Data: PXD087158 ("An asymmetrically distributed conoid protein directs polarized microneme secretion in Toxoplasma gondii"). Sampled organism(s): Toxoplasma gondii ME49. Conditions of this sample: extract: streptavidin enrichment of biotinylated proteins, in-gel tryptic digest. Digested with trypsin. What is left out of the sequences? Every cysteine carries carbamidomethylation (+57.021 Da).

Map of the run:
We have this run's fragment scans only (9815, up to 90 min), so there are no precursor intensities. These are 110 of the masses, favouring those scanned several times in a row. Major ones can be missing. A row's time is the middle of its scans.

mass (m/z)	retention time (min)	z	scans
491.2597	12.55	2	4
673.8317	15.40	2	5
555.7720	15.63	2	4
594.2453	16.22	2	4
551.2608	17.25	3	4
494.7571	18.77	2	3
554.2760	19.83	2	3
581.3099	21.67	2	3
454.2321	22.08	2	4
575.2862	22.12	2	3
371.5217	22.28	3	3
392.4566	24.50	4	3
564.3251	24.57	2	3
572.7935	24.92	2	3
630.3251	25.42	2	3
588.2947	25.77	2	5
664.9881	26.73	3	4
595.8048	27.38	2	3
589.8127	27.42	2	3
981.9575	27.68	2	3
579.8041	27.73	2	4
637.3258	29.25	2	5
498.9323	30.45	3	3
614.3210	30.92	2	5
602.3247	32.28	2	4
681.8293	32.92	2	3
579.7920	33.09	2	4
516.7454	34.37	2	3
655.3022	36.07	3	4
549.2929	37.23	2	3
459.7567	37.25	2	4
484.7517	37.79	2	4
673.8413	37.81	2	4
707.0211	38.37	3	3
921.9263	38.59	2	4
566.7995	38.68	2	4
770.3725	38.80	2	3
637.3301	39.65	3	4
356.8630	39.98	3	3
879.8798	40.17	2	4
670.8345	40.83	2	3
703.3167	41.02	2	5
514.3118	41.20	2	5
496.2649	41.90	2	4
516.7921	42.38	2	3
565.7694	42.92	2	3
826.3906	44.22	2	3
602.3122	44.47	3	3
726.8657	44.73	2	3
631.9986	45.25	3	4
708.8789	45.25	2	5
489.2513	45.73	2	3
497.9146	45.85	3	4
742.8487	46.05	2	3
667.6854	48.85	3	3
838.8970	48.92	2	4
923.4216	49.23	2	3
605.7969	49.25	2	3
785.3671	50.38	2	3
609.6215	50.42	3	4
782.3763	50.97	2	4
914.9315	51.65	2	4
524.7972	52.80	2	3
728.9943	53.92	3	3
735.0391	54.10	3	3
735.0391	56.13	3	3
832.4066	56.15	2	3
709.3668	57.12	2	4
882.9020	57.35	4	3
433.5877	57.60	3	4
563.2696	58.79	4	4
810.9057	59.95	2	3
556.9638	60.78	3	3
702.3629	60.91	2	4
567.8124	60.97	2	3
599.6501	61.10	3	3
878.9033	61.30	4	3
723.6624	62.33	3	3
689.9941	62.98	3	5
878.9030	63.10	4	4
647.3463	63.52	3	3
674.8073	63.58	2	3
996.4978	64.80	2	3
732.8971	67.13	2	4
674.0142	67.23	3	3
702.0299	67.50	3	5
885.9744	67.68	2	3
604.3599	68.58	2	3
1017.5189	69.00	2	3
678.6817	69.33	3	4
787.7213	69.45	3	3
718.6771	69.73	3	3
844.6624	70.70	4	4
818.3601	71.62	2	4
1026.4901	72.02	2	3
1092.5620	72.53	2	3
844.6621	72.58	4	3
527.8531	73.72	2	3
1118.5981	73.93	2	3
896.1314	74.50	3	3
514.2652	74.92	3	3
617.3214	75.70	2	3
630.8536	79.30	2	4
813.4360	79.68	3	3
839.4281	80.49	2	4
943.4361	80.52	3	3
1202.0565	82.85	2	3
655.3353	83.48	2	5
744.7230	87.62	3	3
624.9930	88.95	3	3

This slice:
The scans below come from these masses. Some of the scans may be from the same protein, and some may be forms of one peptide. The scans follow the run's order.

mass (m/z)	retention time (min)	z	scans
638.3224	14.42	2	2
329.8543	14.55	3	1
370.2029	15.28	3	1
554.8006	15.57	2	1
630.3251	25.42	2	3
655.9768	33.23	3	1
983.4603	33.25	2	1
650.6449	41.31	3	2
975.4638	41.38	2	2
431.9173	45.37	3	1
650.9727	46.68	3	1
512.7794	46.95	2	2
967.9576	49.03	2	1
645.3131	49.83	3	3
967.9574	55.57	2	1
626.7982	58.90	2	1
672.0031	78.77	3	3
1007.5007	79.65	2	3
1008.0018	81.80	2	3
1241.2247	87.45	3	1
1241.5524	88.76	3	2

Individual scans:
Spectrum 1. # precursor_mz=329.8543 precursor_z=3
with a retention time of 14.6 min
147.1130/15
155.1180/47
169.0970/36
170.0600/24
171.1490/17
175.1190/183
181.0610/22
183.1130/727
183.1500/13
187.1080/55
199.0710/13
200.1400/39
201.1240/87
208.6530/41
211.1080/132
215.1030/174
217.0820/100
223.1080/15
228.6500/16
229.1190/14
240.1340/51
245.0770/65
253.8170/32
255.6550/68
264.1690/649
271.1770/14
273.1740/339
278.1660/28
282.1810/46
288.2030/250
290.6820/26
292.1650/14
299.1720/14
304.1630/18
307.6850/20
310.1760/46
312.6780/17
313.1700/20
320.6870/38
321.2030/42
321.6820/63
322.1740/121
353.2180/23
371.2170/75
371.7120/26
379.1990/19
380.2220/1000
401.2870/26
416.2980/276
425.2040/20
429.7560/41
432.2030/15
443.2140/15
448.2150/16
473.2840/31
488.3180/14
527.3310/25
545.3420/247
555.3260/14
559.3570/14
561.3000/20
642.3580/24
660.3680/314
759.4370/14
Matches:
  EVVDEKLR (prob. 99%)
Source protein: glutamate dehydrogenase (NADP(+)) (TGME49_293180, A0A125YZM4)
Fragment matches: 175.1190 = y1 | 288.2030 = y2 | 416.2980 = y3 | 208.6530 = y3^2 | 545.3420 = y4 | 273.1740 = y4^2 | 660.3680 = y5 | 759.4370 = y6 | 380.2220 = y6^2 | 253.8170 = y6^3 | 429.7560 = y7^2 | 229.1190 = b2 | 443.2140 = b4 | 271.1770 = y2-NH3 | 200.1400 = y3-NH3^2 | 527.3310 = y4-H2O | 264.1690 = y4-H2O^2 | 642.3580 = y5-H2O | 321.6820 = y5-H2O^2 | 322.1740 = y5-NH3^2 | 371.2170 = y6-H2O^2 | 371.7120 = y6-NH3^2 | 211.1080 = b2-H2O | 310.1760 = b3-H2O | 425.2040 = b4-H2O | 201.1240 = a2 | 187.1080 = internal VD-CO | 215.1030 = internal VD | 217.0820 = internal DE-CO | 245.0770 = internal DE

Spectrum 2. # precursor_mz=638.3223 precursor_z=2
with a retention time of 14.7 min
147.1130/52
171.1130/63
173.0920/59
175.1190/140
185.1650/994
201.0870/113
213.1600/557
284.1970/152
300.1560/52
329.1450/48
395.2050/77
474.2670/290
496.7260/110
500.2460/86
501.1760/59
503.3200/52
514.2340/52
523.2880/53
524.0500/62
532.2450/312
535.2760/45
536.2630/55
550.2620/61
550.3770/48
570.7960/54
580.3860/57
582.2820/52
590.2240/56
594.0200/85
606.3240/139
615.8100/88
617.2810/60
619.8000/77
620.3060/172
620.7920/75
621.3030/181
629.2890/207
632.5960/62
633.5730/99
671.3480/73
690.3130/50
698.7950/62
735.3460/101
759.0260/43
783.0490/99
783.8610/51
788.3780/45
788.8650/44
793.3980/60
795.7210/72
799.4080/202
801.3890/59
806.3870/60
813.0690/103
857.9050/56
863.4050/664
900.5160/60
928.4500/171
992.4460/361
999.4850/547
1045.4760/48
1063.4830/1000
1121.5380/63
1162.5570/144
Matches:
  IVAEGANM[+15.9949]PTTR (prob. 99%)
Source protein: glutamate dehydrogenase (NADP(+)) (TGME49_293180, A0A125YZM4)
Fragment matches: 175.1190 = y1 | 474.2670 = y4 | 621.3030 = y5 | 735.3460 = y6 | 806.3870 = y7 | 863.4050 = y8 | 992.4460 = y9 | 496.7260 = y9^2 | 1063.4830 = y10 | 532.2450 = y10^2 | 1162.5570 = y11 | 213.1600 = b2 | 284.1970 = b3 | 671.3480 = y6-CH4SO | 788.3780 = y7-H2O | 799.4080 = y8-CH4SO | 928.4500 = y9-CH4SO | 999.4850 = y10-CH4SO | 1045.4760 = y10-H2O | 500.2460 = y10-CH4SO^2 | 523.2880 = b6-H2O | 185.1650 = a2 | 606.3240 = prec-CH4SO^2 | 171.1130 = internal VA | 173.0920 = internal AE-CO | 201.0870 = internal AE | 300.1560 = internal VAE | 329.1450 = internal AEGA

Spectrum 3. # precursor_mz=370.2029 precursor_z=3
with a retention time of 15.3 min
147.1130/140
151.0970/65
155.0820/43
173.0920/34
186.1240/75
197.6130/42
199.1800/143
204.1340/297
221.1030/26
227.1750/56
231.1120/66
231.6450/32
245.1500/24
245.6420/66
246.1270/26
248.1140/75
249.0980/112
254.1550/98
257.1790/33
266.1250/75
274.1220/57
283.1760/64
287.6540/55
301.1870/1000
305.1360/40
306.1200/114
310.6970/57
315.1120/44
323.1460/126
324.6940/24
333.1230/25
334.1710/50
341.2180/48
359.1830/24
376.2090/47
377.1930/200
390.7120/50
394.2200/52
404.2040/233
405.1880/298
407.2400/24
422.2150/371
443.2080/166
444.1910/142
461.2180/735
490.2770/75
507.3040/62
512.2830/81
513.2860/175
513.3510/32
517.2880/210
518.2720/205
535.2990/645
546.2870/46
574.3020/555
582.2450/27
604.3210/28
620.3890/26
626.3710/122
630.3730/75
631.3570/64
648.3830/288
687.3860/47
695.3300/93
Matches:
  QHGVILCPGK (prob. 99%)
Source protein: glutamate dehydrogenase (NADP(+)) (TGME49_293180, A0A125YZM4)
Fragment matches: 147.1130 = y1 | 204.1340 = y2 | 301.1870 = y3 | 151.0970 = y3^2 | 461.2180 = y4 | 231.1120 = y4^2 | 574.3020 = y5 | 287.6540 = y5^2 | 687.3860 = y6 | 266.1250 = b2 | 323.1460 = b3 | 422.2150 = b4 | 535.2990 = b5 | 648.3830 = b6 | 324.6940 = b6^2 | 186.1240 = y2-H2O | 283.1760 = y3-H2O | 443.2080 = y4-H2O | 444.1910 = y4-NH3 | 248.1140 = b2-H2O | 249.0980 = b2-NH3 | 305.1360 = b3-H2O | 306.1200 = b3-NH3 | 404.2040 = b4-H2O | 405.1880 = b4-NH3 | 517.2880 = b5-H2O | 518.2720 = b5-NH3 | 630.3730 = b6-H2O | 631.3570 = b6-NH3 | 394.2200 = a4 | 507.3040 = a5 | 620.3890 = a6 | 155.0820 = internal PG | 199.1800 = internal IL-CO | 227.1750 = internal IL | 246.1270 = internal LC-CO | 274.1220 = internal LC | 315.1120 = internal CPG | 407.2400 = internal HGVI

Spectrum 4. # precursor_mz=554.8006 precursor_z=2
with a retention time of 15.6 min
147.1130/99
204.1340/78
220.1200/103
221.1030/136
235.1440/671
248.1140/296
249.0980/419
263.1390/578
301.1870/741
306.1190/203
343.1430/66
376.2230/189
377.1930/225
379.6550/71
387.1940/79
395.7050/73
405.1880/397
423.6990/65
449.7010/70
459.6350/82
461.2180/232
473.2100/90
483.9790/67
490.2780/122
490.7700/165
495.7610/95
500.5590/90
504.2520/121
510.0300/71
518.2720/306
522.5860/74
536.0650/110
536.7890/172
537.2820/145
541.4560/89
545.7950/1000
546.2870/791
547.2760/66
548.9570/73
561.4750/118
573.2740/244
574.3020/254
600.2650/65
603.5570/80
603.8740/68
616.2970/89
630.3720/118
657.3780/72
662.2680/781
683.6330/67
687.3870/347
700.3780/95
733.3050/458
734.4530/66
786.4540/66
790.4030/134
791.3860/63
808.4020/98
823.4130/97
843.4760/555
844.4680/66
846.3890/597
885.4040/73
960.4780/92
Same neutral mass as scan 3, at another charge and at about the same time. Shared peaks include scan 3's y1, y2, y3, y4, y5 and y6.
Matches:
  QHGVILCPGK (prob. 99%)
Source protein: glutamate dehydrogenase (NADP(+)) (TGME49_293180, A0A125YZM4)
Fragment matches: 147.1130 = y1 | 204.1340 = y2 | 301.1870 = y3 | 461.2180 = y4 | 574.3020 = y5 | 687.3870 = y6 | 786.4540 = y7 | 843.4760 = y8 | 490.7700 = y9^2 | 248.1140 = b2-H2O | 249.0980 = b2-NH3 | 306.1190 = b3-NH3 | 405.1880 = b4-NH3 | 518.2720 = b5-NH3 | 630.3720 = b6-H2O | 790.4030 = b7-H2O | 791.3860 = b7-NH3 | 395.7050 = b7-H2O^2 | 545.7950 = prec-H2O^2 | 546.2870 = prec-NH3^2

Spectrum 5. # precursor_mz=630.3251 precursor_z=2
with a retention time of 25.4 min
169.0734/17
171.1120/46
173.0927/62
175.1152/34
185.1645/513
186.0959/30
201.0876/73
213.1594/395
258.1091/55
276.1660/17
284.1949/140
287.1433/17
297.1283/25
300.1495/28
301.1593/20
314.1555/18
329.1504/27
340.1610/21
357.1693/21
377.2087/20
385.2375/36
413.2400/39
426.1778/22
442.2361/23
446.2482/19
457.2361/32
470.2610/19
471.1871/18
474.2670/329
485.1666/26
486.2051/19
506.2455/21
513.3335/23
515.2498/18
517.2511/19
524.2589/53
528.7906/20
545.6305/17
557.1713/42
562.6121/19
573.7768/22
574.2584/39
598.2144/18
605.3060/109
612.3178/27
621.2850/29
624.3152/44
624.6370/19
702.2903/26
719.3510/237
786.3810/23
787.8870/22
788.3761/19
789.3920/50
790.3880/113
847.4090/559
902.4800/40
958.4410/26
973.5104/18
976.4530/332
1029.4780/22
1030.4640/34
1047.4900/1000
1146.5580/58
Compared with scan 2, the neutral mass is about 15.99 Da lighter. The peaks in common include that scan's b2, b3 and y4. Moved by the same mass: scan 2's y5 to 605.3060, y6 to 719.3510, y7 to 790.3880, y8 to 847.4090, y9 to 976.4530.
Matches:
  IVAEGANMPTTR (prob. 99%)
Source protein: glutamate dehydrogenase (NADP(+)) (TGME49_293180, A0A125YZM4)
Fragment matches: 276.1660 = y2 | 474.2670 = y4 | 605.3060 = y5 | 719.3510 = y6 | 790.3880 = y7 | 847.4090 = y8 | 976.4530 = y9 | 1047.4900 = y10 | 1146.5580 = y11 | 573.7768 = y11^2 | 213.1594 = b2 | 284.1949 = b3 | 413.2400 = b4 | 470.2610 = b5 | 786.3810 = b8 | 457.2361 = y4-NH3 | 958.4410 = y9-H2O | 1029.4780 = y10-H2O | 1030.4640 = y10-NH3 | 185.1645 = a2 | 171.1120 = internal VA | 173.0927 = internal AE-CO | 201.0876 = internal AE | 258.1091 = internal AEG

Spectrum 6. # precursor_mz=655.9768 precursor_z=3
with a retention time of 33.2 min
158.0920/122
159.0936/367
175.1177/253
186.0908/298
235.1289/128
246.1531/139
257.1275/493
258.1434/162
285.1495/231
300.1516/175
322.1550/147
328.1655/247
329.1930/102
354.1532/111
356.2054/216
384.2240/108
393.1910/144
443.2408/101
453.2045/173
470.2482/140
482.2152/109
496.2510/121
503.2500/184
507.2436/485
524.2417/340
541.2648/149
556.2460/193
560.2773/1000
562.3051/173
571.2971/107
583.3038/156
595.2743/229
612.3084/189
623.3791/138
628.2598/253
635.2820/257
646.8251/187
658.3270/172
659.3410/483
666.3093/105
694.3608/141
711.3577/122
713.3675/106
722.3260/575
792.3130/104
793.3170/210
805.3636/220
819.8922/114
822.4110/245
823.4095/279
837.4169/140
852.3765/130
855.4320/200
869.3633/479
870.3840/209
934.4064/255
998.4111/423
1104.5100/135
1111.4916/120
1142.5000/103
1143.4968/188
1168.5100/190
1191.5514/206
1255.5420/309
Matches:
  AANAGGVAVSGLEM[+15.9949]SQNAM[+15.9949]R (prob. 99%)
Source protein: glutamate dehydrogenase (NADP(+)) (TGME49_293180, A0A125YZM4)
Fragment matches: 175.1177 = y1 | 322.1550 = y2 | 393.1910 = y3 | 507.2436 = y4 | 635.2820 = y5 | 722.3260 = y6 | 869.3633 = y7 | 998.4111 = y8 | 1111.4916 = y9 | 556.2460 = y9^2 | 1168.5100 = y10 | 1255.5420 = y11 | 819.8922 = y16^2 | 257.1275 = b3 | 328.1655 = b4 | 541.2648 = b7 | 612.3084 = b8 | 855.4320 = b11 | 158.0920 = y1-NH3 | 329.1930 = y3-CH4SO | 571.2971 = y5-CH4SO | 658.3270 = y6-CH4SO | 805.3636 = y7-CH4SO | 934.4064 = y8-CH4SO | 1104.5100 = y10-CH4SO | 1191.5514 = y11-CH4SO | 524.2417 = b7-NH3 | 595.2743 = b8-NH3 | 694.3608 = b9-NH3 | 837.4169 = b11-H2O | 258.1434 = internal AVS

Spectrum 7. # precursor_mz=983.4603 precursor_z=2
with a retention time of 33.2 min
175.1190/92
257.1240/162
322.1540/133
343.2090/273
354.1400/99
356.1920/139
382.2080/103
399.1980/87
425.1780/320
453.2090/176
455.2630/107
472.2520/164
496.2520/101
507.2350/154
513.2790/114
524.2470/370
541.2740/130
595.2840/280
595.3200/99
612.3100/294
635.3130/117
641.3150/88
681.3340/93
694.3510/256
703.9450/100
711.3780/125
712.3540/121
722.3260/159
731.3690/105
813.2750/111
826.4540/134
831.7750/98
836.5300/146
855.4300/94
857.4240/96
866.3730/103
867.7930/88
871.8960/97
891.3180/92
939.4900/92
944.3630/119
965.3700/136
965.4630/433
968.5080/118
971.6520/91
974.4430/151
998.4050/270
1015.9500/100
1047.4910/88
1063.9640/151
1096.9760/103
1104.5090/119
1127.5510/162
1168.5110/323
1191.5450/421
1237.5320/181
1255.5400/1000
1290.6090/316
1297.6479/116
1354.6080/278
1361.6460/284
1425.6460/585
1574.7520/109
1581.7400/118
The same neutral mass as scan 6, in a different charge state and at about the same time. The peaks in common include scan 6's b11, y1, y2, y4, y6, y8, y10 and y11.
Matches:
  AANAGGVAVSGLEM[+15.9949]SQNAM[+15.9949]R (prob. 99%)
Source protein: glutamate dehydrogenase (NADP(+)) (TGME49_293180, A0A125YZM4)
Fragment matches: 175.1190 = y1 | 322.1540 = y2 | 507.2350 = y4 | 722.3260 = y6 | 998.4050 = y8 | 1168.5110 = y10 | 1255.5400 = y11 | 1354.6080 = y12 | 1425.6460 = y13 | 1581.7400 = y15 | 257.1240 = b3 | 541.2740 = b7 | 612.3100 = b8 | 711.3780 = b9 | 855.4300 = b11 | 968.5080 = b12 | 1047.4910 = y9-CH4SO | 1104.5090 = y10-CH4SO | 1191.5450 = y11-CH4SO | 1237.5320 = y11-H2O | 1290.6090 = y12-CH4SO | 1361.6460 = y13-CH4SO | 1574.7520 = y16-CH4SO | 425.1780 = b6-NH3 | 524.2470 = b7-NH3 | 595.2840 = b8-NH3 | 694.3510 = b9-NH3 | 513.2790 = a7

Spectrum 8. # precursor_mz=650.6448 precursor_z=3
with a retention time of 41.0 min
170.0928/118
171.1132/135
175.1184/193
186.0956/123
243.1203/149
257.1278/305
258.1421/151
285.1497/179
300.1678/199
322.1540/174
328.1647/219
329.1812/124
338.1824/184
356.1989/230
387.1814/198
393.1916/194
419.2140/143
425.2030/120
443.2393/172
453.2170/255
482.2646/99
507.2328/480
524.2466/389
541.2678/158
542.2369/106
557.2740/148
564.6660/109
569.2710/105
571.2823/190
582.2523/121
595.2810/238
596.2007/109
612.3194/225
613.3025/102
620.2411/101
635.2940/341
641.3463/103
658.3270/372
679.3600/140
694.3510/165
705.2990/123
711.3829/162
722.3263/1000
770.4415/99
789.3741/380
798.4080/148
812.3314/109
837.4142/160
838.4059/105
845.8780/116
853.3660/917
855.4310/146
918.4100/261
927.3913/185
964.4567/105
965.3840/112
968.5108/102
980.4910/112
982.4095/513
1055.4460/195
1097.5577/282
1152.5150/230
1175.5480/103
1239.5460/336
Against scan 7, this peptide measures about 15.99 Da lighter. Recurring here: that scan's b7, b9, b11, b12, y1, y2, y4 and y6. Shifted by that mass: that scan's y8 to 982.4095, y10 to 1152.5150, y11 to 1239.5460.
Matches:
  AANAGGVAVSGLEMSQNAM[+15.9949]R (prob. 99%)
Source protein: glutamate dehydrogenase (NADP(+)) (TGME49_293180, A0A125YZM4)
Fragment matches: 175.1184 = y1 | 322.1540 = y2 | 393.1916 = y3 | 507.2328 = y4 | 635.2940 = y5 | 722.3263 = y6 | 853.3660 = y7 | 982.4095 = y8 | 1152.5150 = y10 | 1239.5460 = y11 | 257.1278 = b3 | 328.1647 = b4 | 541.2678 = b7 | 711.3829 = b9 | 798.4080 = b10 | 855.4310 = b11 | 968.5108 = b12 | 1097.5577 = b13 | 443.2393 = y4-CH4SO | 658.3270 = y6-CH4SO | 705.2990 = y6-NH3 | 918.4100 = y8-CH4SO | 965.3840 = y8-NH3 | 1175.5480 = y11-CH4SO | 524.2466 = b7-NH3 | 595.2810 = b8-NH3 | 694.3510 = b9-NH3 | 837.4142 = b11-H2O | 838.4059 = b11-NH3 | 300.1678 = a4 | 171.1132 = internal VA

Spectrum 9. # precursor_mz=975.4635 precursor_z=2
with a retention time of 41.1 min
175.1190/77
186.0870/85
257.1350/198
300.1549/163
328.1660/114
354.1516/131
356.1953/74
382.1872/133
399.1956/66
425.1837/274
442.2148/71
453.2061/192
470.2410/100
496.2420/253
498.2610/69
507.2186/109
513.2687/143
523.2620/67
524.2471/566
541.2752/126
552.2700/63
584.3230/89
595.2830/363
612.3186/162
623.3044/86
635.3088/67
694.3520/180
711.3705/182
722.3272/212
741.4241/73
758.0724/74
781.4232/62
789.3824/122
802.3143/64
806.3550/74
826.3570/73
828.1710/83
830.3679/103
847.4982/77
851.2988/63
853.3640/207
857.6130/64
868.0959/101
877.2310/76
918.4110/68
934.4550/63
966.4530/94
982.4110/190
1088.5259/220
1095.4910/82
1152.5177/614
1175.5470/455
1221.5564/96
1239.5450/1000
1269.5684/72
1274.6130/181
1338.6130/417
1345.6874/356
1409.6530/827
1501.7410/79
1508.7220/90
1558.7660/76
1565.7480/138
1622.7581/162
Same neutral mass as scan 8, at another charge and at about the same time. Recurring here: scan 8's b7, b9, y1, y6, y7, y8, y10 and y11.
Matches:
  AANAGGVAVSGLEMSQNAM[+15.9949]R (prob. 95%)
Source protein: glutamate dehydrogenase (NADP(+)) (TGME49_293180, A0A125YZM4)
Fragment matches: 175.1190 = y1 | 722.3272 = y6 | 853.3640 = y7 | 982.4110 = y8 | 1095.4910 = y9 | 1152.5177 = y10 | 1239.5450 = y11 | 1338.6130 = y12 | 1409.6530 = y13 | 1508.7220 = y14 | 1565.7480 = y15 | 1622.7581 = y16 | 328.1660 = b4 | 541.2752 = b7 | 612.3186 = b8 | 711.3705 = b9 | 918.4110 = y8-CH4SO | 1175.5470 = y11-CH4SO | 1274.6130 = y12-CH4SO | 1501.7410 = y15-CH4SO | 1558.7660 = y16-CH4SO | 425.1837 = b6-NH3 | 523.2620 = b7-H2O | 524.2471 = b7-NH3 | 595.2830 = b8-NH3 | 694.3520 = b9-NH3 | 966.4530 = prec-H2O^2 | 186.0870 = internal AN | 300.1549 = internal GLE

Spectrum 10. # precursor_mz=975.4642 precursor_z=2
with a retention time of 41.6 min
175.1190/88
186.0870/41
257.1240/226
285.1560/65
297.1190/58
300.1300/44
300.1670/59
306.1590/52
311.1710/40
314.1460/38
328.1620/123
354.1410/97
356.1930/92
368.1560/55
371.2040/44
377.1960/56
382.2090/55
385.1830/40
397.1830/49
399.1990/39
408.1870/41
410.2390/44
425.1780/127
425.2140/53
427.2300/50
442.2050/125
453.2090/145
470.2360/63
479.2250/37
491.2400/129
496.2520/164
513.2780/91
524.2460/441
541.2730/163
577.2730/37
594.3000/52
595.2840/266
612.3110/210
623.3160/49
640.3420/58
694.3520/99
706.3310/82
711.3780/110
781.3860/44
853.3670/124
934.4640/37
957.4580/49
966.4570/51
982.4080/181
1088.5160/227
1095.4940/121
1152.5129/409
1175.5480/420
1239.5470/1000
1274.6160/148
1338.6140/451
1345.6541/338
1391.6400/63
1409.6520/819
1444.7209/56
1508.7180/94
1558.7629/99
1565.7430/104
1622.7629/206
The same neutral mass as scan 8, at another charge. A modification may sit on another residue here, which would move the fragments between the two sites. Recurring here: scan 8's b4, b7, b9, y1, y7, y8, y10 and y11.
Matches:
  AANAGGVAVSGLEM[+15.9949]SQNAMR (prob. 99%)
Source protein: glutamate dehydrogenase (NADP(+)) (TGME49_293180, A0A125YZM4)
Fragment matches: 175.1190 = y1 | 306.1590 = y2 | 377.1960 = y3 | 491.2400 = y4 | 706.3310 = y6 | 853.3670 = y7 | 982.4080 = y8 | 1095.4940 = y9 | 1152.5129 = y10 | 1239.5470 = y11 | 1338.6140 = y12 | 1409.6520 = y13 | 1508.7180 = y14 | 1565.7430 = y15 | 1622.7629 = y16 | 257.1240 = b3 | 328.1620 = b4 | 385.1830 = b5 | 442.2050 = b6 | 541.2730 = b7 | 612.3110 = b8 | 711.3780 = b9 | 1088.5160 = y10-CH4SO | 1175.5480 = y11-CH4SO | 1274.6160 = y12-CH4SO | 1345.6541 = y13-CH4SO | 1391.6400 = y13-H2O | 1444.7209 = y14-CH4SO | 1558.7629 = y16-CH4SO | 368.1560 = b5-NH3 | 425.1780 = b6-NH3 | 524.2460 = b7-NH3 | 594.3000 = b8-H2O | 595.2840 = b8-NH3 | 694.3520 = b9-NH3 | 781.3860 = b10-NH3 | 300.1670 = a4 | 513.2780 = a7 | 966.4570 = prec-H2O^2 | 186.0870 = internal AN | 285.1560 = internal AGGV | 300.1300 = internal NAGG | 314.1460 = internal QNA

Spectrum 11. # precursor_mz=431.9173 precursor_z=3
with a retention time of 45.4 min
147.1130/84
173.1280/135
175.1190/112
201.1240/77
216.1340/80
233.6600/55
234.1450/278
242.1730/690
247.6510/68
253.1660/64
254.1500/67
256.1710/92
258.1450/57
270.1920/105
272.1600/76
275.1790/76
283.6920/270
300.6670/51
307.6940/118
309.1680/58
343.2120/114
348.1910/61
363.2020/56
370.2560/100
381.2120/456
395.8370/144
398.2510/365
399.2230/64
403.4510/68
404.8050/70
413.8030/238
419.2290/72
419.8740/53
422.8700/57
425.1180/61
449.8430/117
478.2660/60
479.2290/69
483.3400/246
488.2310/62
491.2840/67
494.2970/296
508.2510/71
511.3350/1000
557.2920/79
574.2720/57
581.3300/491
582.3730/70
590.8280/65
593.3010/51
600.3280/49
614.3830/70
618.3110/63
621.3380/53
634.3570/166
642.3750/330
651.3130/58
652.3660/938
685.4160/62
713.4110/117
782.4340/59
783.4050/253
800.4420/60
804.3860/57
Matches:
  LRQIMASIFSK (prob. 99%)
Source protein: glutamate dehydrogenase (NADP(+)) (TGME49_293180, A0A125YZM4)
Fragment matches: 147.1130 = y1 | 234.1450 = y2 | 381.2120 = y3 | 494.2970 = y4 | 247.6510 = y4^2 | 581.3300 = y5 | 652.3660 = y6 | 783.4050 = y7 | 590.8280 = y10^2 | 270.1920 = b2 | 398.2510 = b3 | 511.3350 = b4 | 256.1710 = b4^2 | 642.3750 = b5 | 713.4110 = b6 | 800.4420 = b7 | 216.1340 = y2-H2O | 363.2020 = y3-H2O | 634.3570 = y6-H2O | 253.1660 = b2-NH3 | 782.4340 = b7-H2O | 370.2560 = a3 | 483.3400 = a4 | 614.3830 = a5 | 685.4160 = a6 | 173.1280 = internal SI-CO | 201.1240 = internal SI | 254.1500 = internal ASI-H2O | 272.1600 = internal ASI | 348.1910 = internal SIF | 419.2290 = internal ASIF

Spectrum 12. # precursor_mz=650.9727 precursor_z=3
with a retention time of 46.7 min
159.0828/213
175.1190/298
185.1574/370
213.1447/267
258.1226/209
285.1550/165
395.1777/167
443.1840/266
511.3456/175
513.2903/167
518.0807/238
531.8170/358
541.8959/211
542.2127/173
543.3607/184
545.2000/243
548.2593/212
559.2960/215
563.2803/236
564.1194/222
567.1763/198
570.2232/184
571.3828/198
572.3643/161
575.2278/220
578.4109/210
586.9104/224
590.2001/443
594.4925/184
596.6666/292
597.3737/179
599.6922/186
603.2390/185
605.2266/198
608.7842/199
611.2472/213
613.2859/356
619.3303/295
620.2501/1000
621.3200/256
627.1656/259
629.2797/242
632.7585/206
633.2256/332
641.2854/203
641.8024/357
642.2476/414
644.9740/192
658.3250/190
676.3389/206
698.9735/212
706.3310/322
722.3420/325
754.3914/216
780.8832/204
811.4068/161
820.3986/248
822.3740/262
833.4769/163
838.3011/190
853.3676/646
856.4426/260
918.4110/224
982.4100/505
Against scan 10, the neutral mass is about 0.98 Da heavier. Shared peaks include scan 10's y1, y6, y7 and y8. Moved by the same mass: that scan's b6 to 443.1840.
Matches:
  AAN[+0.9840]AGGVAVSGLEM[+15.9949]SQNAMR (prob. 80%)
  something unlisted (prob. 20%)
Source protein: glutamate dehydrogenase (NADP(+)) (TGME49_293180, A0A125YZM4), if the peptide is right
Fragment matches: 175.1190 = y1 | 706.3310 = y6 | 853.3676 = y7 | 982.4100 = y8 | 443.1840 = b6 | 918.4110 = y8-CH4SO | 644.9740 = prec-H2O^3

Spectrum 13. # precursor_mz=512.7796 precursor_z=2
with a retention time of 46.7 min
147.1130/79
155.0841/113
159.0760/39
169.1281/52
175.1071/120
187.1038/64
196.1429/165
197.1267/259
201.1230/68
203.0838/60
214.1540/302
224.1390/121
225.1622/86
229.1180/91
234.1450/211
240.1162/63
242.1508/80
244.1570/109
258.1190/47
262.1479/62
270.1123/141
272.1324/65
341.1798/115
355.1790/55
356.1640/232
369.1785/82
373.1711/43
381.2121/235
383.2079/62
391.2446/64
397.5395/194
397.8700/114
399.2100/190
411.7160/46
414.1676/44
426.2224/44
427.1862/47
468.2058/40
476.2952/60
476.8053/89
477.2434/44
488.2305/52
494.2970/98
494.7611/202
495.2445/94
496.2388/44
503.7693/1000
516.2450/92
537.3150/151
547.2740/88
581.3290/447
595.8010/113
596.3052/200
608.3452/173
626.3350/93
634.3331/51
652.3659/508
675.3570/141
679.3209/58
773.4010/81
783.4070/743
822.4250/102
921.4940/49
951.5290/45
Compared with scan 11, the neutral mass is about 269.19 Da lighter. Recurring here: scan 11's y1, y2, y3, y4, y5, y6 and y7. Shifted by that mass: that scan's b4 to 242.1508 (b2 here).
Matches:
  QIMASIFSK (prob. 99%)
Source protein: glutamate dehydrogenase (NADP(+)) (TGME49_293180, A0A125YZM4)
Fragment matches: 147.1130 = y1 | 234.1450 = y2 | 381.2121 = y3 | 494.2970 = y4 | 581.3290 = y5 | 652.3659 = y6 | 783.4070 = y7 | 242.1508 = b2 | 224.1390 = b2-H2O | 355.1790 = b3-H2O | 356.1640 = b3-NH3 | 626.3350 = b6-H2O | 773.4010 = b7-H2O | 214.1540 = a2 | 503.7693 = prec-H2O^2 | 159.0760 = internal AS | 201.1230 = internal SI | 203.0838 = internal MA

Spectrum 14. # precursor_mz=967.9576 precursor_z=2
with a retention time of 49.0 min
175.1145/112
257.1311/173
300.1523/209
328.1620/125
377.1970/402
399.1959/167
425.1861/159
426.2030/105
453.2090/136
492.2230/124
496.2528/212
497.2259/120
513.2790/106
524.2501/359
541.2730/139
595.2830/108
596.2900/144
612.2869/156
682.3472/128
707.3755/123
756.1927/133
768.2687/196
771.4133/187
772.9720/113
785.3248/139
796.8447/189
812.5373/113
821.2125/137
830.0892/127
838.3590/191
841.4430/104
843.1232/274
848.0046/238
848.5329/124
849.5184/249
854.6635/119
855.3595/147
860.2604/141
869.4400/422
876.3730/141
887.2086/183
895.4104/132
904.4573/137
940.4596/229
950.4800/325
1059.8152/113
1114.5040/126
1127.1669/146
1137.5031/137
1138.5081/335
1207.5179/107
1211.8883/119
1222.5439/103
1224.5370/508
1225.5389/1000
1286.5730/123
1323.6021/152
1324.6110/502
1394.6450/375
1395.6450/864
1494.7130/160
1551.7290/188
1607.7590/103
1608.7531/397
Relative to scan 9, this peptide measures about 15.01 Da lighter. Recurring here: scan 9's b4 and b7. Shifted by that mass: that scan's y7 to 838.3590, y10 to 1137.5031, y11 to 1224.5370, y12 to 1323.6021, y13 to 1394.6450.
Matches:
  AANAGGVAVSGLEMSQN[+0.9840]AMR (prob. 90%)
Source protein: glutamate dehydrogenase (NADP(+)) (TGME49_293180, A0A125YZM4)
Fragment matches: 377.1970 = y3 | 492.2230 = y4 | 838.3590 = y7 | 1137.5031 = y10 | 1224.5370 = y11 | 1323.6021 = y12 | 1394.6450 = y13 | 1607.7590 = y16 | 328.1620 = b4 | 541.2730 = b7 | 1207.5179 = y11-NH3 | 524.2501 = b7-NH3 | 595.2830 = b8-NH3 | 513.2790 = a7

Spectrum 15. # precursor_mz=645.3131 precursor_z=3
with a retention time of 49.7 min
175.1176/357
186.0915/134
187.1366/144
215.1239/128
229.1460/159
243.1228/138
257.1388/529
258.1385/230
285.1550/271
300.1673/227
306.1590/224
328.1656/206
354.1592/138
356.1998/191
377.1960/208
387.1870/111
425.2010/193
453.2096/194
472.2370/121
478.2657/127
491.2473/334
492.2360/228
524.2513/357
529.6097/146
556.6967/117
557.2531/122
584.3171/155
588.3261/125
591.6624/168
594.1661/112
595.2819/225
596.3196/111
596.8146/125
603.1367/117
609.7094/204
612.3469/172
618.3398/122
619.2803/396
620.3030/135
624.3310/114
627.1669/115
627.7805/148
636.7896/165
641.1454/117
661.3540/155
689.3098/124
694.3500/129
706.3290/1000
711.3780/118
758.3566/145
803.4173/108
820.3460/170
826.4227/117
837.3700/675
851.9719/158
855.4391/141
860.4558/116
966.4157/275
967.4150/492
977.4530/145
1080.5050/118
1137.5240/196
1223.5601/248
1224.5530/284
Compared with scan 14, this peptide measures about 0.98 Da lighter. Shared peaks include scan 14's b4 and y3. Moved by the same mass: that scan's y4 to 491.2473, y7 to 837.3700, y11 to 1223.5601.
Matches:
  AANAGGVAVSGLEMSQNAMR (prob. 99%)
Source protein: glutamate dehydrogenase (NADP(+)) (TGME49_293180, A0A125YZM4)
Fragment matches: 175.1176 = y1 | 306.1590 = y2 | 377.1960 = y3 | 491.2473 = y4 | 706.3290 = y6 | 837.3700 = y7 | 966.4157 = y8 | 1223.5601 = y11 | 328.1656 = b4 | 711.3780 = b9 | 855.4391 = b11 | 689.3098 = y6-NH3 | 820.3460 = y7-NH3 | 524.2513 = b7-NH3 | 595.2819 = b8-NH3 | 694.3500 = b9-NH3 | 300.1673 = a4 | 285.1550 = internal AGGV | 387.1870 = internal SGLE | 1224.5530 = y11 iso1

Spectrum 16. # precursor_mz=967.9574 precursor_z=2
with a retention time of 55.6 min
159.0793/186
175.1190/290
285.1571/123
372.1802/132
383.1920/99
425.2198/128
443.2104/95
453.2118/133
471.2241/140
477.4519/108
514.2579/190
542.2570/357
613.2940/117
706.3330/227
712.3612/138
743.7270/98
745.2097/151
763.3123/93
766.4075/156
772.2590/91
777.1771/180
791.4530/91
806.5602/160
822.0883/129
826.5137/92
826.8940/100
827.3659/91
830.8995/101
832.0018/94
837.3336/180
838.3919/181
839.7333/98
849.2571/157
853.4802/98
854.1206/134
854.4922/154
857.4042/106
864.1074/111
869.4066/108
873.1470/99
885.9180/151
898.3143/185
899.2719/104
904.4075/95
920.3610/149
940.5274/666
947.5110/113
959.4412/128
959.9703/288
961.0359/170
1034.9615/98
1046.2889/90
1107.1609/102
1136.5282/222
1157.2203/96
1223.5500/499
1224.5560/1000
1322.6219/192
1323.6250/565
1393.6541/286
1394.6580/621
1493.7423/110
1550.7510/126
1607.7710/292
Relative to scan 15, the neutral mass is about 0.98 Da heavier. Shared peaks include that scan's y1, y6 and y11. Moved by the same mass: scan 15's b9 to 712.3612.
Matches:
  AAN[+0.9840]AGGVAVSGLEMSQNAMR (prob. 60%)
  something unlisted (prob. 40%)
Source protein: glutamate dehydrogenase (NADP(+)) (TGME49_293180, A0A125YZM4), if the peptide is right
Fragment matches: 175.1190 = y1 | 706.3330 = y6 | 1136.5282 = y10 | 1223.5500 = y11 | 1322.6219 = y12 | 1393.6541 = y13 | 542.2570 = b7 | 613.2940 = b8 | 712.3612 = b9 | 830.8995 = y17-NH3^2 | 959.4412 = prec-NH3^2 | 285.1571 = internal AGGV

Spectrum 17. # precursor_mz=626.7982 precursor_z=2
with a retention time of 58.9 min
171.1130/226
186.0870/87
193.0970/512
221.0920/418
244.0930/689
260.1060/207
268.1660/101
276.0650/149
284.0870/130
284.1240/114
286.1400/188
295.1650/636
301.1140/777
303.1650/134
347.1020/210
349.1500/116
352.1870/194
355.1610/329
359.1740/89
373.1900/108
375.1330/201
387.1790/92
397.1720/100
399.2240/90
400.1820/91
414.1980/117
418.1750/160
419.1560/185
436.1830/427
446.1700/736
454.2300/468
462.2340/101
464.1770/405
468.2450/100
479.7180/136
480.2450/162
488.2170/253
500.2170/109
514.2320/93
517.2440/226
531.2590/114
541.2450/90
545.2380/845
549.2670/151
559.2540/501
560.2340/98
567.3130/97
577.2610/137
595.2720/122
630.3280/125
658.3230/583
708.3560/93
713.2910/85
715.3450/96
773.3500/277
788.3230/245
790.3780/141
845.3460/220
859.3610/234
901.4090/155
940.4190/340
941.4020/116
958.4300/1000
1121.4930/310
Matches:
  VADCVIDQGYI (prob. 99%)
Source protein: glutamate dehydrogenase (NADP(+)) (TGME49_293180, A0A125YZM4)
Fragment matches: 295.1650 = y2 | 352.1870 = y3 | 480.2450 = y4 | 595.2720 = y5 | 708.3560 = y6 | 171.1130 = b2 | 286.1400 = b3 | 446.1700 = b4 | 545.2380 = b5 | 658.3230 = b6 | 773.3500 = b7 | 901.4090 = b8 | 958.4300 = b9 | 1121.4930 = b10 | 462.2340 = y4-H2O | 577.2610 = y5-H2O | 940.4190 = b9-H2O | 941.4020 = b9-NH3 | 418.1750 = a4 | 517.2440 = a5 | 630.3280 = a6 | 301.1140 = internal DQG | 347.1020 = internal ADC | 349.1500 = internal QGY | 373.1900 = internal CVI | 375.1330 = internal DCV | 414.1980 = internal IDQG | 464.1770 = internal DQGY | 488.2170 = internal DCVI

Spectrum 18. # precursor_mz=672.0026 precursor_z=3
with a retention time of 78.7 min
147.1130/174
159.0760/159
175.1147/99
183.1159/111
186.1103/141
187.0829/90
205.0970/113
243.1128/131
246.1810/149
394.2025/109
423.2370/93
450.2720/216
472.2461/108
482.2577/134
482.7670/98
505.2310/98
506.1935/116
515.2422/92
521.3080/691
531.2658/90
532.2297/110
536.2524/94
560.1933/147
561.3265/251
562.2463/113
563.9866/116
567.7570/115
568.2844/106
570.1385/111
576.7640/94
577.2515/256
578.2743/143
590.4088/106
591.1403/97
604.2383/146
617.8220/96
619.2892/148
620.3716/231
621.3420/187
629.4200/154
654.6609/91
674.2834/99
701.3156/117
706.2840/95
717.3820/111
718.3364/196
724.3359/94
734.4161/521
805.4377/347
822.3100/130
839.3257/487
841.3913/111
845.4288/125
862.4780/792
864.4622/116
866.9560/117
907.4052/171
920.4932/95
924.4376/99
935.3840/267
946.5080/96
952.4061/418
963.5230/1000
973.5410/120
Matches:
  FGENEFDLVTGANVAGFVK (prob. 99%)
Source protein: glutamate dehydrogenase (NADP(+)) (TGME49_293180, A0A125YZM4)
Fragment matches: 147.1130 = y1 | 246.1810 = y2 | 450.2720 = y4 | 521.3080 = y5 | 620.3716 = y6 | 734.4161 = y7 | 862.4780 = y9 | 963.5230 = y10 | 205.0970 = b2 | 839.3257 = b7 | 952.4061 = b8 | 717.3820 = y7-NH3 | 946.5080 = y10-NH3 | 187.0829 = b2-H2O | 560.1933 = b5-NH3 | 706.2840 = b6-H2O | 935.3840 = b8-NH3 | 159.0760 = internal TG | 505.2310 = internal EFDL

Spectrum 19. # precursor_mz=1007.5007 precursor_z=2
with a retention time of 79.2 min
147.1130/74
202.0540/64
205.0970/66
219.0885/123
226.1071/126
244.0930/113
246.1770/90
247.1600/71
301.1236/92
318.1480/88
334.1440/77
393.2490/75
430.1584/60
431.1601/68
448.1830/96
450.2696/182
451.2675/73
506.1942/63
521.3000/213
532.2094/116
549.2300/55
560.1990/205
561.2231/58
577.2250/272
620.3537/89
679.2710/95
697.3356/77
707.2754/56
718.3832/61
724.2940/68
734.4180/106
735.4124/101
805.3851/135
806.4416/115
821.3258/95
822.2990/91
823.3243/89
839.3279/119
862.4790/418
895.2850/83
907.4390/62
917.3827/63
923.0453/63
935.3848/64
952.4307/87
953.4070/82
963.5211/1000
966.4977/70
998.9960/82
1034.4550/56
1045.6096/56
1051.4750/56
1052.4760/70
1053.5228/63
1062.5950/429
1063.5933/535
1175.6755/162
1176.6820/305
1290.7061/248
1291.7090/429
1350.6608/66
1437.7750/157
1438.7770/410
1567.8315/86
The same neutral mass as scan 18, at another charge and at about the same time. Shared peaks include scan 18's b2, b7, y1, y4, y7, y9 and y10.
Matches:
  FGENEFDLVTGANVAGFVK (prob. 99%)
Source protein: glutamate dehydrogenase (NADP(+)) (TGME49_293180, A0A125YZM4)
Fragment matches: 147.1130 = y1 | 393.2490 = y3 | 450.2696 = y4 | 734.4180 = y7 | 862.4790 = y9 | 963.5211 = y10 | 1062.5950 = y11 | 1175.6755 = y12 | 1290.7061 = y13 | 1437.7750 = y14 | 205.0970 = b2 | 334.1440 = b3 | 448.1830 = b4 | 577.2250 = b5 | 724.2940 = b6 | 839.3279 = b7 | 1051.4750 = b9 | 431.1601 = b4-NH3 | 560.1990 = b5-NH3 | 822.2990 = b7-NH3 | 935.3848 = b8-NH3 | 1034.4550 = b9-NH3 | 549.2300 = a5 | 998.9960 = prec-NH3^2 | 244.0930 = internal EN | 430.1584 = internal GENE | 1052.4760 = b9 iso1 | 1063.5933 = y11 iso1

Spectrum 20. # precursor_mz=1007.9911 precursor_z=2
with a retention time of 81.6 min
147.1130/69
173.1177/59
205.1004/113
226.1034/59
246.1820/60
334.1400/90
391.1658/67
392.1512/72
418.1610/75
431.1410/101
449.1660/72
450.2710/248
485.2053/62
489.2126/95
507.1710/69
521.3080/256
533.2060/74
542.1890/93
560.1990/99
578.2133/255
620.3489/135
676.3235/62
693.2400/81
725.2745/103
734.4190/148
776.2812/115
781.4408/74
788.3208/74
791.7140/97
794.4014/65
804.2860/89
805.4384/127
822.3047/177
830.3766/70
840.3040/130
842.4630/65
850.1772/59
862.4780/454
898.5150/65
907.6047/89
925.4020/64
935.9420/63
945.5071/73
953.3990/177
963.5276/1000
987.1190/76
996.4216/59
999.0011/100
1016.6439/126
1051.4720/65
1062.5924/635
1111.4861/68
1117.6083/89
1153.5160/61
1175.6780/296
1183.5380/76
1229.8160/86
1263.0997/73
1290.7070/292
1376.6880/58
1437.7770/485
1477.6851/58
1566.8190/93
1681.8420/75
Relative to scan 19, this peptide measures about 0.98 Da heavier. Shared peaks include that scan's y4, y7, y9, y10, y11, y12, y13 and y14. Shifted by that mass: that scan's b4 to 449.1660, b5 to 578.2133, b6 to 725.2745, b7 to 840.3040.
Matches:
  FGEN[+0.9840]EFDLVTGANVAGFVK (prob. 99%)
Source protein: glutamate dehydrogenase (NADP(+)) (TGME49_293180, A0A125YZM4)
Fragment matches: 147.1130 = y1 | 246.1820 = y2 | 450.2710 = y4 | 521.3080 = y5 | 734.4190 = y7 | 862.4780 = y9 | 963.5276 = y10 | 1062.5924 = y11 | 1175.6780 = y12 | 1290.7070 = y13 | 1437.7770 = y14 | 1566.8190 = y15 | 1681.8420 = y16 | 205.1004 = b2 | 334.1400 = b3 | 449.1660 = b4 | 578.2133 = b5 | 725.2745 = b6 | 840.3040 = b7 | 953.3990 = b8 | 1153.5160 = b10 | 945.5071 = y10-H2O | 560.1990 = b5-H2O | 431.1410 = internal GEN[+0.9840]E | 507.1710 = internal N[+0.9840]EFD

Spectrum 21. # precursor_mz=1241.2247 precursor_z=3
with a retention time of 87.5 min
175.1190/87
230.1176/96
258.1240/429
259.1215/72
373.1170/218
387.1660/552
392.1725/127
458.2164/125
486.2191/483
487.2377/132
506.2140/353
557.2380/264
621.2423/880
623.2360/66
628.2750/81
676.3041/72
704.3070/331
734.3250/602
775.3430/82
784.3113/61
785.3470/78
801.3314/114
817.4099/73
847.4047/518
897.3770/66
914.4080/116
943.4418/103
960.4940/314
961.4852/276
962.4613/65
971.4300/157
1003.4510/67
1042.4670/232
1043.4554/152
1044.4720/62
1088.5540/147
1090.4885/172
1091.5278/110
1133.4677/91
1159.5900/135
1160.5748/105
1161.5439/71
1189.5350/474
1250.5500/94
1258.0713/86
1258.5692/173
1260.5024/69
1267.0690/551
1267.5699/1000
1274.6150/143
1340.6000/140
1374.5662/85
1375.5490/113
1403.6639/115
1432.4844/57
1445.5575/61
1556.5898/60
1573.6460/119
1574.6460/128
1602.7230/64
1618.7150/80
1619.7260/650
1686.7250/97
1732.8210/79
Matches:
  AWEVPCDIAFPCATQNEISEEDAQLLIDNGCR (prob. 99%)
Source protein: glutamate dehydrogenase (NADP(+)) (TGME49_293180, A0A125YZM4)
Fragment matches: 175.1190 = y1 | 392.1725 = y3 | 506.2140 = y4 | 621.2423 = y5 | 734.3250 = y6 | 847.4047 = y7 | 960.4940 = y8 | 1088.5540 = y9 | 1159.5900 = y10 | 1274.6150 = y11 | 1403.6639 = y12 | 1619.7260 = y14 | 1732.8210 = y15 | 1267.0690 = y22^2 | 1340.6000 = y23^2 | 258.1240 = b2 | 387.1660 = b3 | 971.4300 = b8 | 1042.4670 = b9 | 1189.5350 = b10 | 1618.7150 = b14 | 1258.0713 = y22-H2O^2 | 1161.5439 = a10 | 373.1170 = internal PCD | 557.2380 = internal PCDIA | 704.3070 = internal PCDIAF | 1258.5692 = y22-H2O^2 iso1 | 1267.5699 = y22^2 iso1

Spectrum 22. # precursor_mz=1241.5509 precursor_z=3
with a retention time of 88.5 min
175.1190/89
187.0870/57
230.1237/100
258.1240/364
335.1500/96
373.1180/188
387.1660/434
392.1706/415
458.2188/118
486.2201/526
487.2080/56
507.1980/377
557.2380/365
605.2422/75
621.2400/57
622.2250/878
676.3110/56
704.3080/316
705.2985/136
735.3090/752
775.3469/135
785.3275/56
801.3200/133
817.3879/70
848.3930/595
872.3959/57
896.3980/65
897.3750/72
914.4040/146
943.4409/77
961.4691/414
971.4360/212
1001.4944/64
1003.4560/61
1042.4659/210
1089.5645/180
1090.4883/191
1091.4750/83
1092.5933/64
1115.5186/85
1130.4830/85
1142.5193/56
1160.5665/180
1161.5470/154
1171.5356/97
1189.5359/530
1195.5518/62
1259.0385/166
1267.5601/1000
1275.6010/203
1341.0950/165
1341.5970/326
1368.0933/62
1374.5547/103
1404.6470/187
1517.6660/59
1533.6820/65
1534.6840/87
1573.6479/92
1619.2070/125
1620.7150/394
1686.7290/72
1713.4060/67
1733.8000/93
Against scan 21, this peptide measures about 0.98 Da heavier. Recurring here: that scan's b2, b3, b8, b9, b10, y1 and y3. Moved by the same mass: that scan's y4 to 507.1980, y5 to 622.2250, y6 to 735.3090, y7 to 848.3930, y8 to 961.4691.
Matches:
  AWEVPCDIAFPCATQNEISEEDAQLLIDN[+0.9840]GCR (prob. 99%)
Source protein: glutamate dehydrogenase (NADP(+)) (TGME49_293180, A0A125YZM4)
Fragment matches: 175.1190 = y1 | 335.1500 = y2 | 392.1706 = y3 | 507.1980 = y4 | 622.2250 = y5 | 735.3090 = y6 | 848.3930 = y7 | 961.4691 = y8 | 1160.5665 = y10 | 1275.6010 = y11 | 1404.6470 = y12 | 1533.6820 = y13 | 1620.7150 = y14 | 1733.8000 = y15 | 1267.5601 = y22^2 | 1341.0950 = y23^2 | 1619.2070 = y28^2 | 258.1240 = b2 | 387.1660 = b3 | 971.4360 = b8 | 1042.4659 = b9 | 1189.5359 = b10 | 1517.6660 = b13 | 1259.0385 = y22-NH3^2 | 1368.0933 = y24-NH3^2 | 1161.5470 = a10 | 373.1180 = internal PCD | 557.2380 = internal PCDIA | 704.3080 = internal PCDIAF | 1341.5970 = y23^2 iso1 | 1534.6840 = y13 iso1

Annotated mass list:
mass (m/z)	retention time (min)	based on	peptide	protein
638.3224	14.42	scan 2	IVAEGANM[+15.9949]PTTR	glutamate dehydrogenase (NADP(+)) (A0A125YZM4)
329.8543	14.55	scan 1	EVVDEKLR	glutamate dehydrogenase (NADP(+)) (A0A125YZM4)
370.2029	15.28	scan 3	QHGVILCPGK	glutamate dehydrogenase (NADP(+)) (A0A125YZM4)
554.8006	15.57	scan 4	QHGVILCPGK	glutamate dehydrogenase (NADP(+)) (A0A125YZM4)
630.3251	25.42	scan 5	IVAEGANMPTTR	glutamate dehydrogenase (NADP(+)) (A0A125YZM4)
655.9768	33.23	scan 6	AANAGGVAVSGLEM[+15.9949]SQNAM[+15.9949]R	glutamate dehydrogenase (NADP(+)) (A0A125YZM4)
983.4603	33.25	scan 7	AANAGGVAVSGLEM[+15.9949]SQNAM[+15.9949]R	glutamate dehydrogenase (NADP(+)) (A0A125YZM4)
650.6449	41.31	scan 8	AANAGGVAVSGLEMSQNAM[+15.9949]R	glutamate dehydrogenase (NADP(+)) (A0A125YZM4)
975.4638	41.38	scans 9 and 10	AANAGGVAVSGLEM[+15.9949]SQNAMR	glutamate dehydrogenase (NADP(+)) (A0A125YZM4)
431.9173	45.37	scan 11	LRQIMASIFSK	glutamate dehydrogenase (NADP(+)) (A0A125YZM4)
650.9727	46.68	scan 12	AAN[+0.9840]AGGVAVSGLEM[+15.9949]SQNAMR (uncertain)	glutamate dehydrogenase (NADP(+)) (A0A125YZM4), if the peptide is right
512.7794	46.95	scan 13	QIMASIFSK	glutamate dehydrogenase (NADP(+)) (A0A125YZM4)
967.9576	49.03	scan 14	AANAGGVAVSGLEMSQN[+0.9840]AMR	glutamate dehydrogenase (NADP(+)) (A0A125YZM4)
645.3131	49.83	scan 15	AANAGGVAVSGLEMSQNAMR	glutamate dehydrogenase (NADP(+)) (A0A125YZM4)
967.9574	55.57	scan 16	AAN[+0.9840]AGGVAVSGLEMSQNAMR (uncertain)	glutamate dehydrogenase (NADP(+)) (A0A125YZM4), if the peptide is right
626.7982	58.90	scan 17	VADCVIDQGYI	glutamate dehydrogenase (NADP(+)) (A0A125YZM4)
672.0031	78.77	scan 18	FGENEFDLVTGANVAGFVK	glutamate dehydrogenase (NADP(+)) (A0A125YZM4)
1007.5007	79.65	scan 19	FGENEFDLVTGANVAGFVK	glutamate dehydrogenase (NADP(+)) (A0A125YZM4)
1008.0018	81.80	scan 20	FGEN[+0.9840]EFDLVTGANVAGFVK	glutamate dehydrogenase (NADP(+)) (A0A125YZM4)
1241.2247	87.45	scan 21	AWEVPCDIAFPCATQNEISEEDAQLLIDNGCR	glutamate dehydrogenase (NADP(+)) (A0A125YZM4)
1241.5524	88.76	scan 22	AWEVPCDIAFPCATQNEISEEDAQLLIDN[+0.9840]GCR	glutamate dehydrogenase (NADP(+)) (A0A125YZM4)

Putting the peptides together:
- Scans 1, 2, 3, 4, 5, 6, 7, 8, 9, 10, 11, 13, 14, 15, 17, 18, 19, 20, 21 and 22: 9 peptides of glutamate dehydrogenase (NADP(+)) (TGME49_293180, A0A125YZM4). These scans cover residues 439-482, 490-519, 525-541 and 549-578 of its 578 residues. Scans 12 and 16 may belong here too.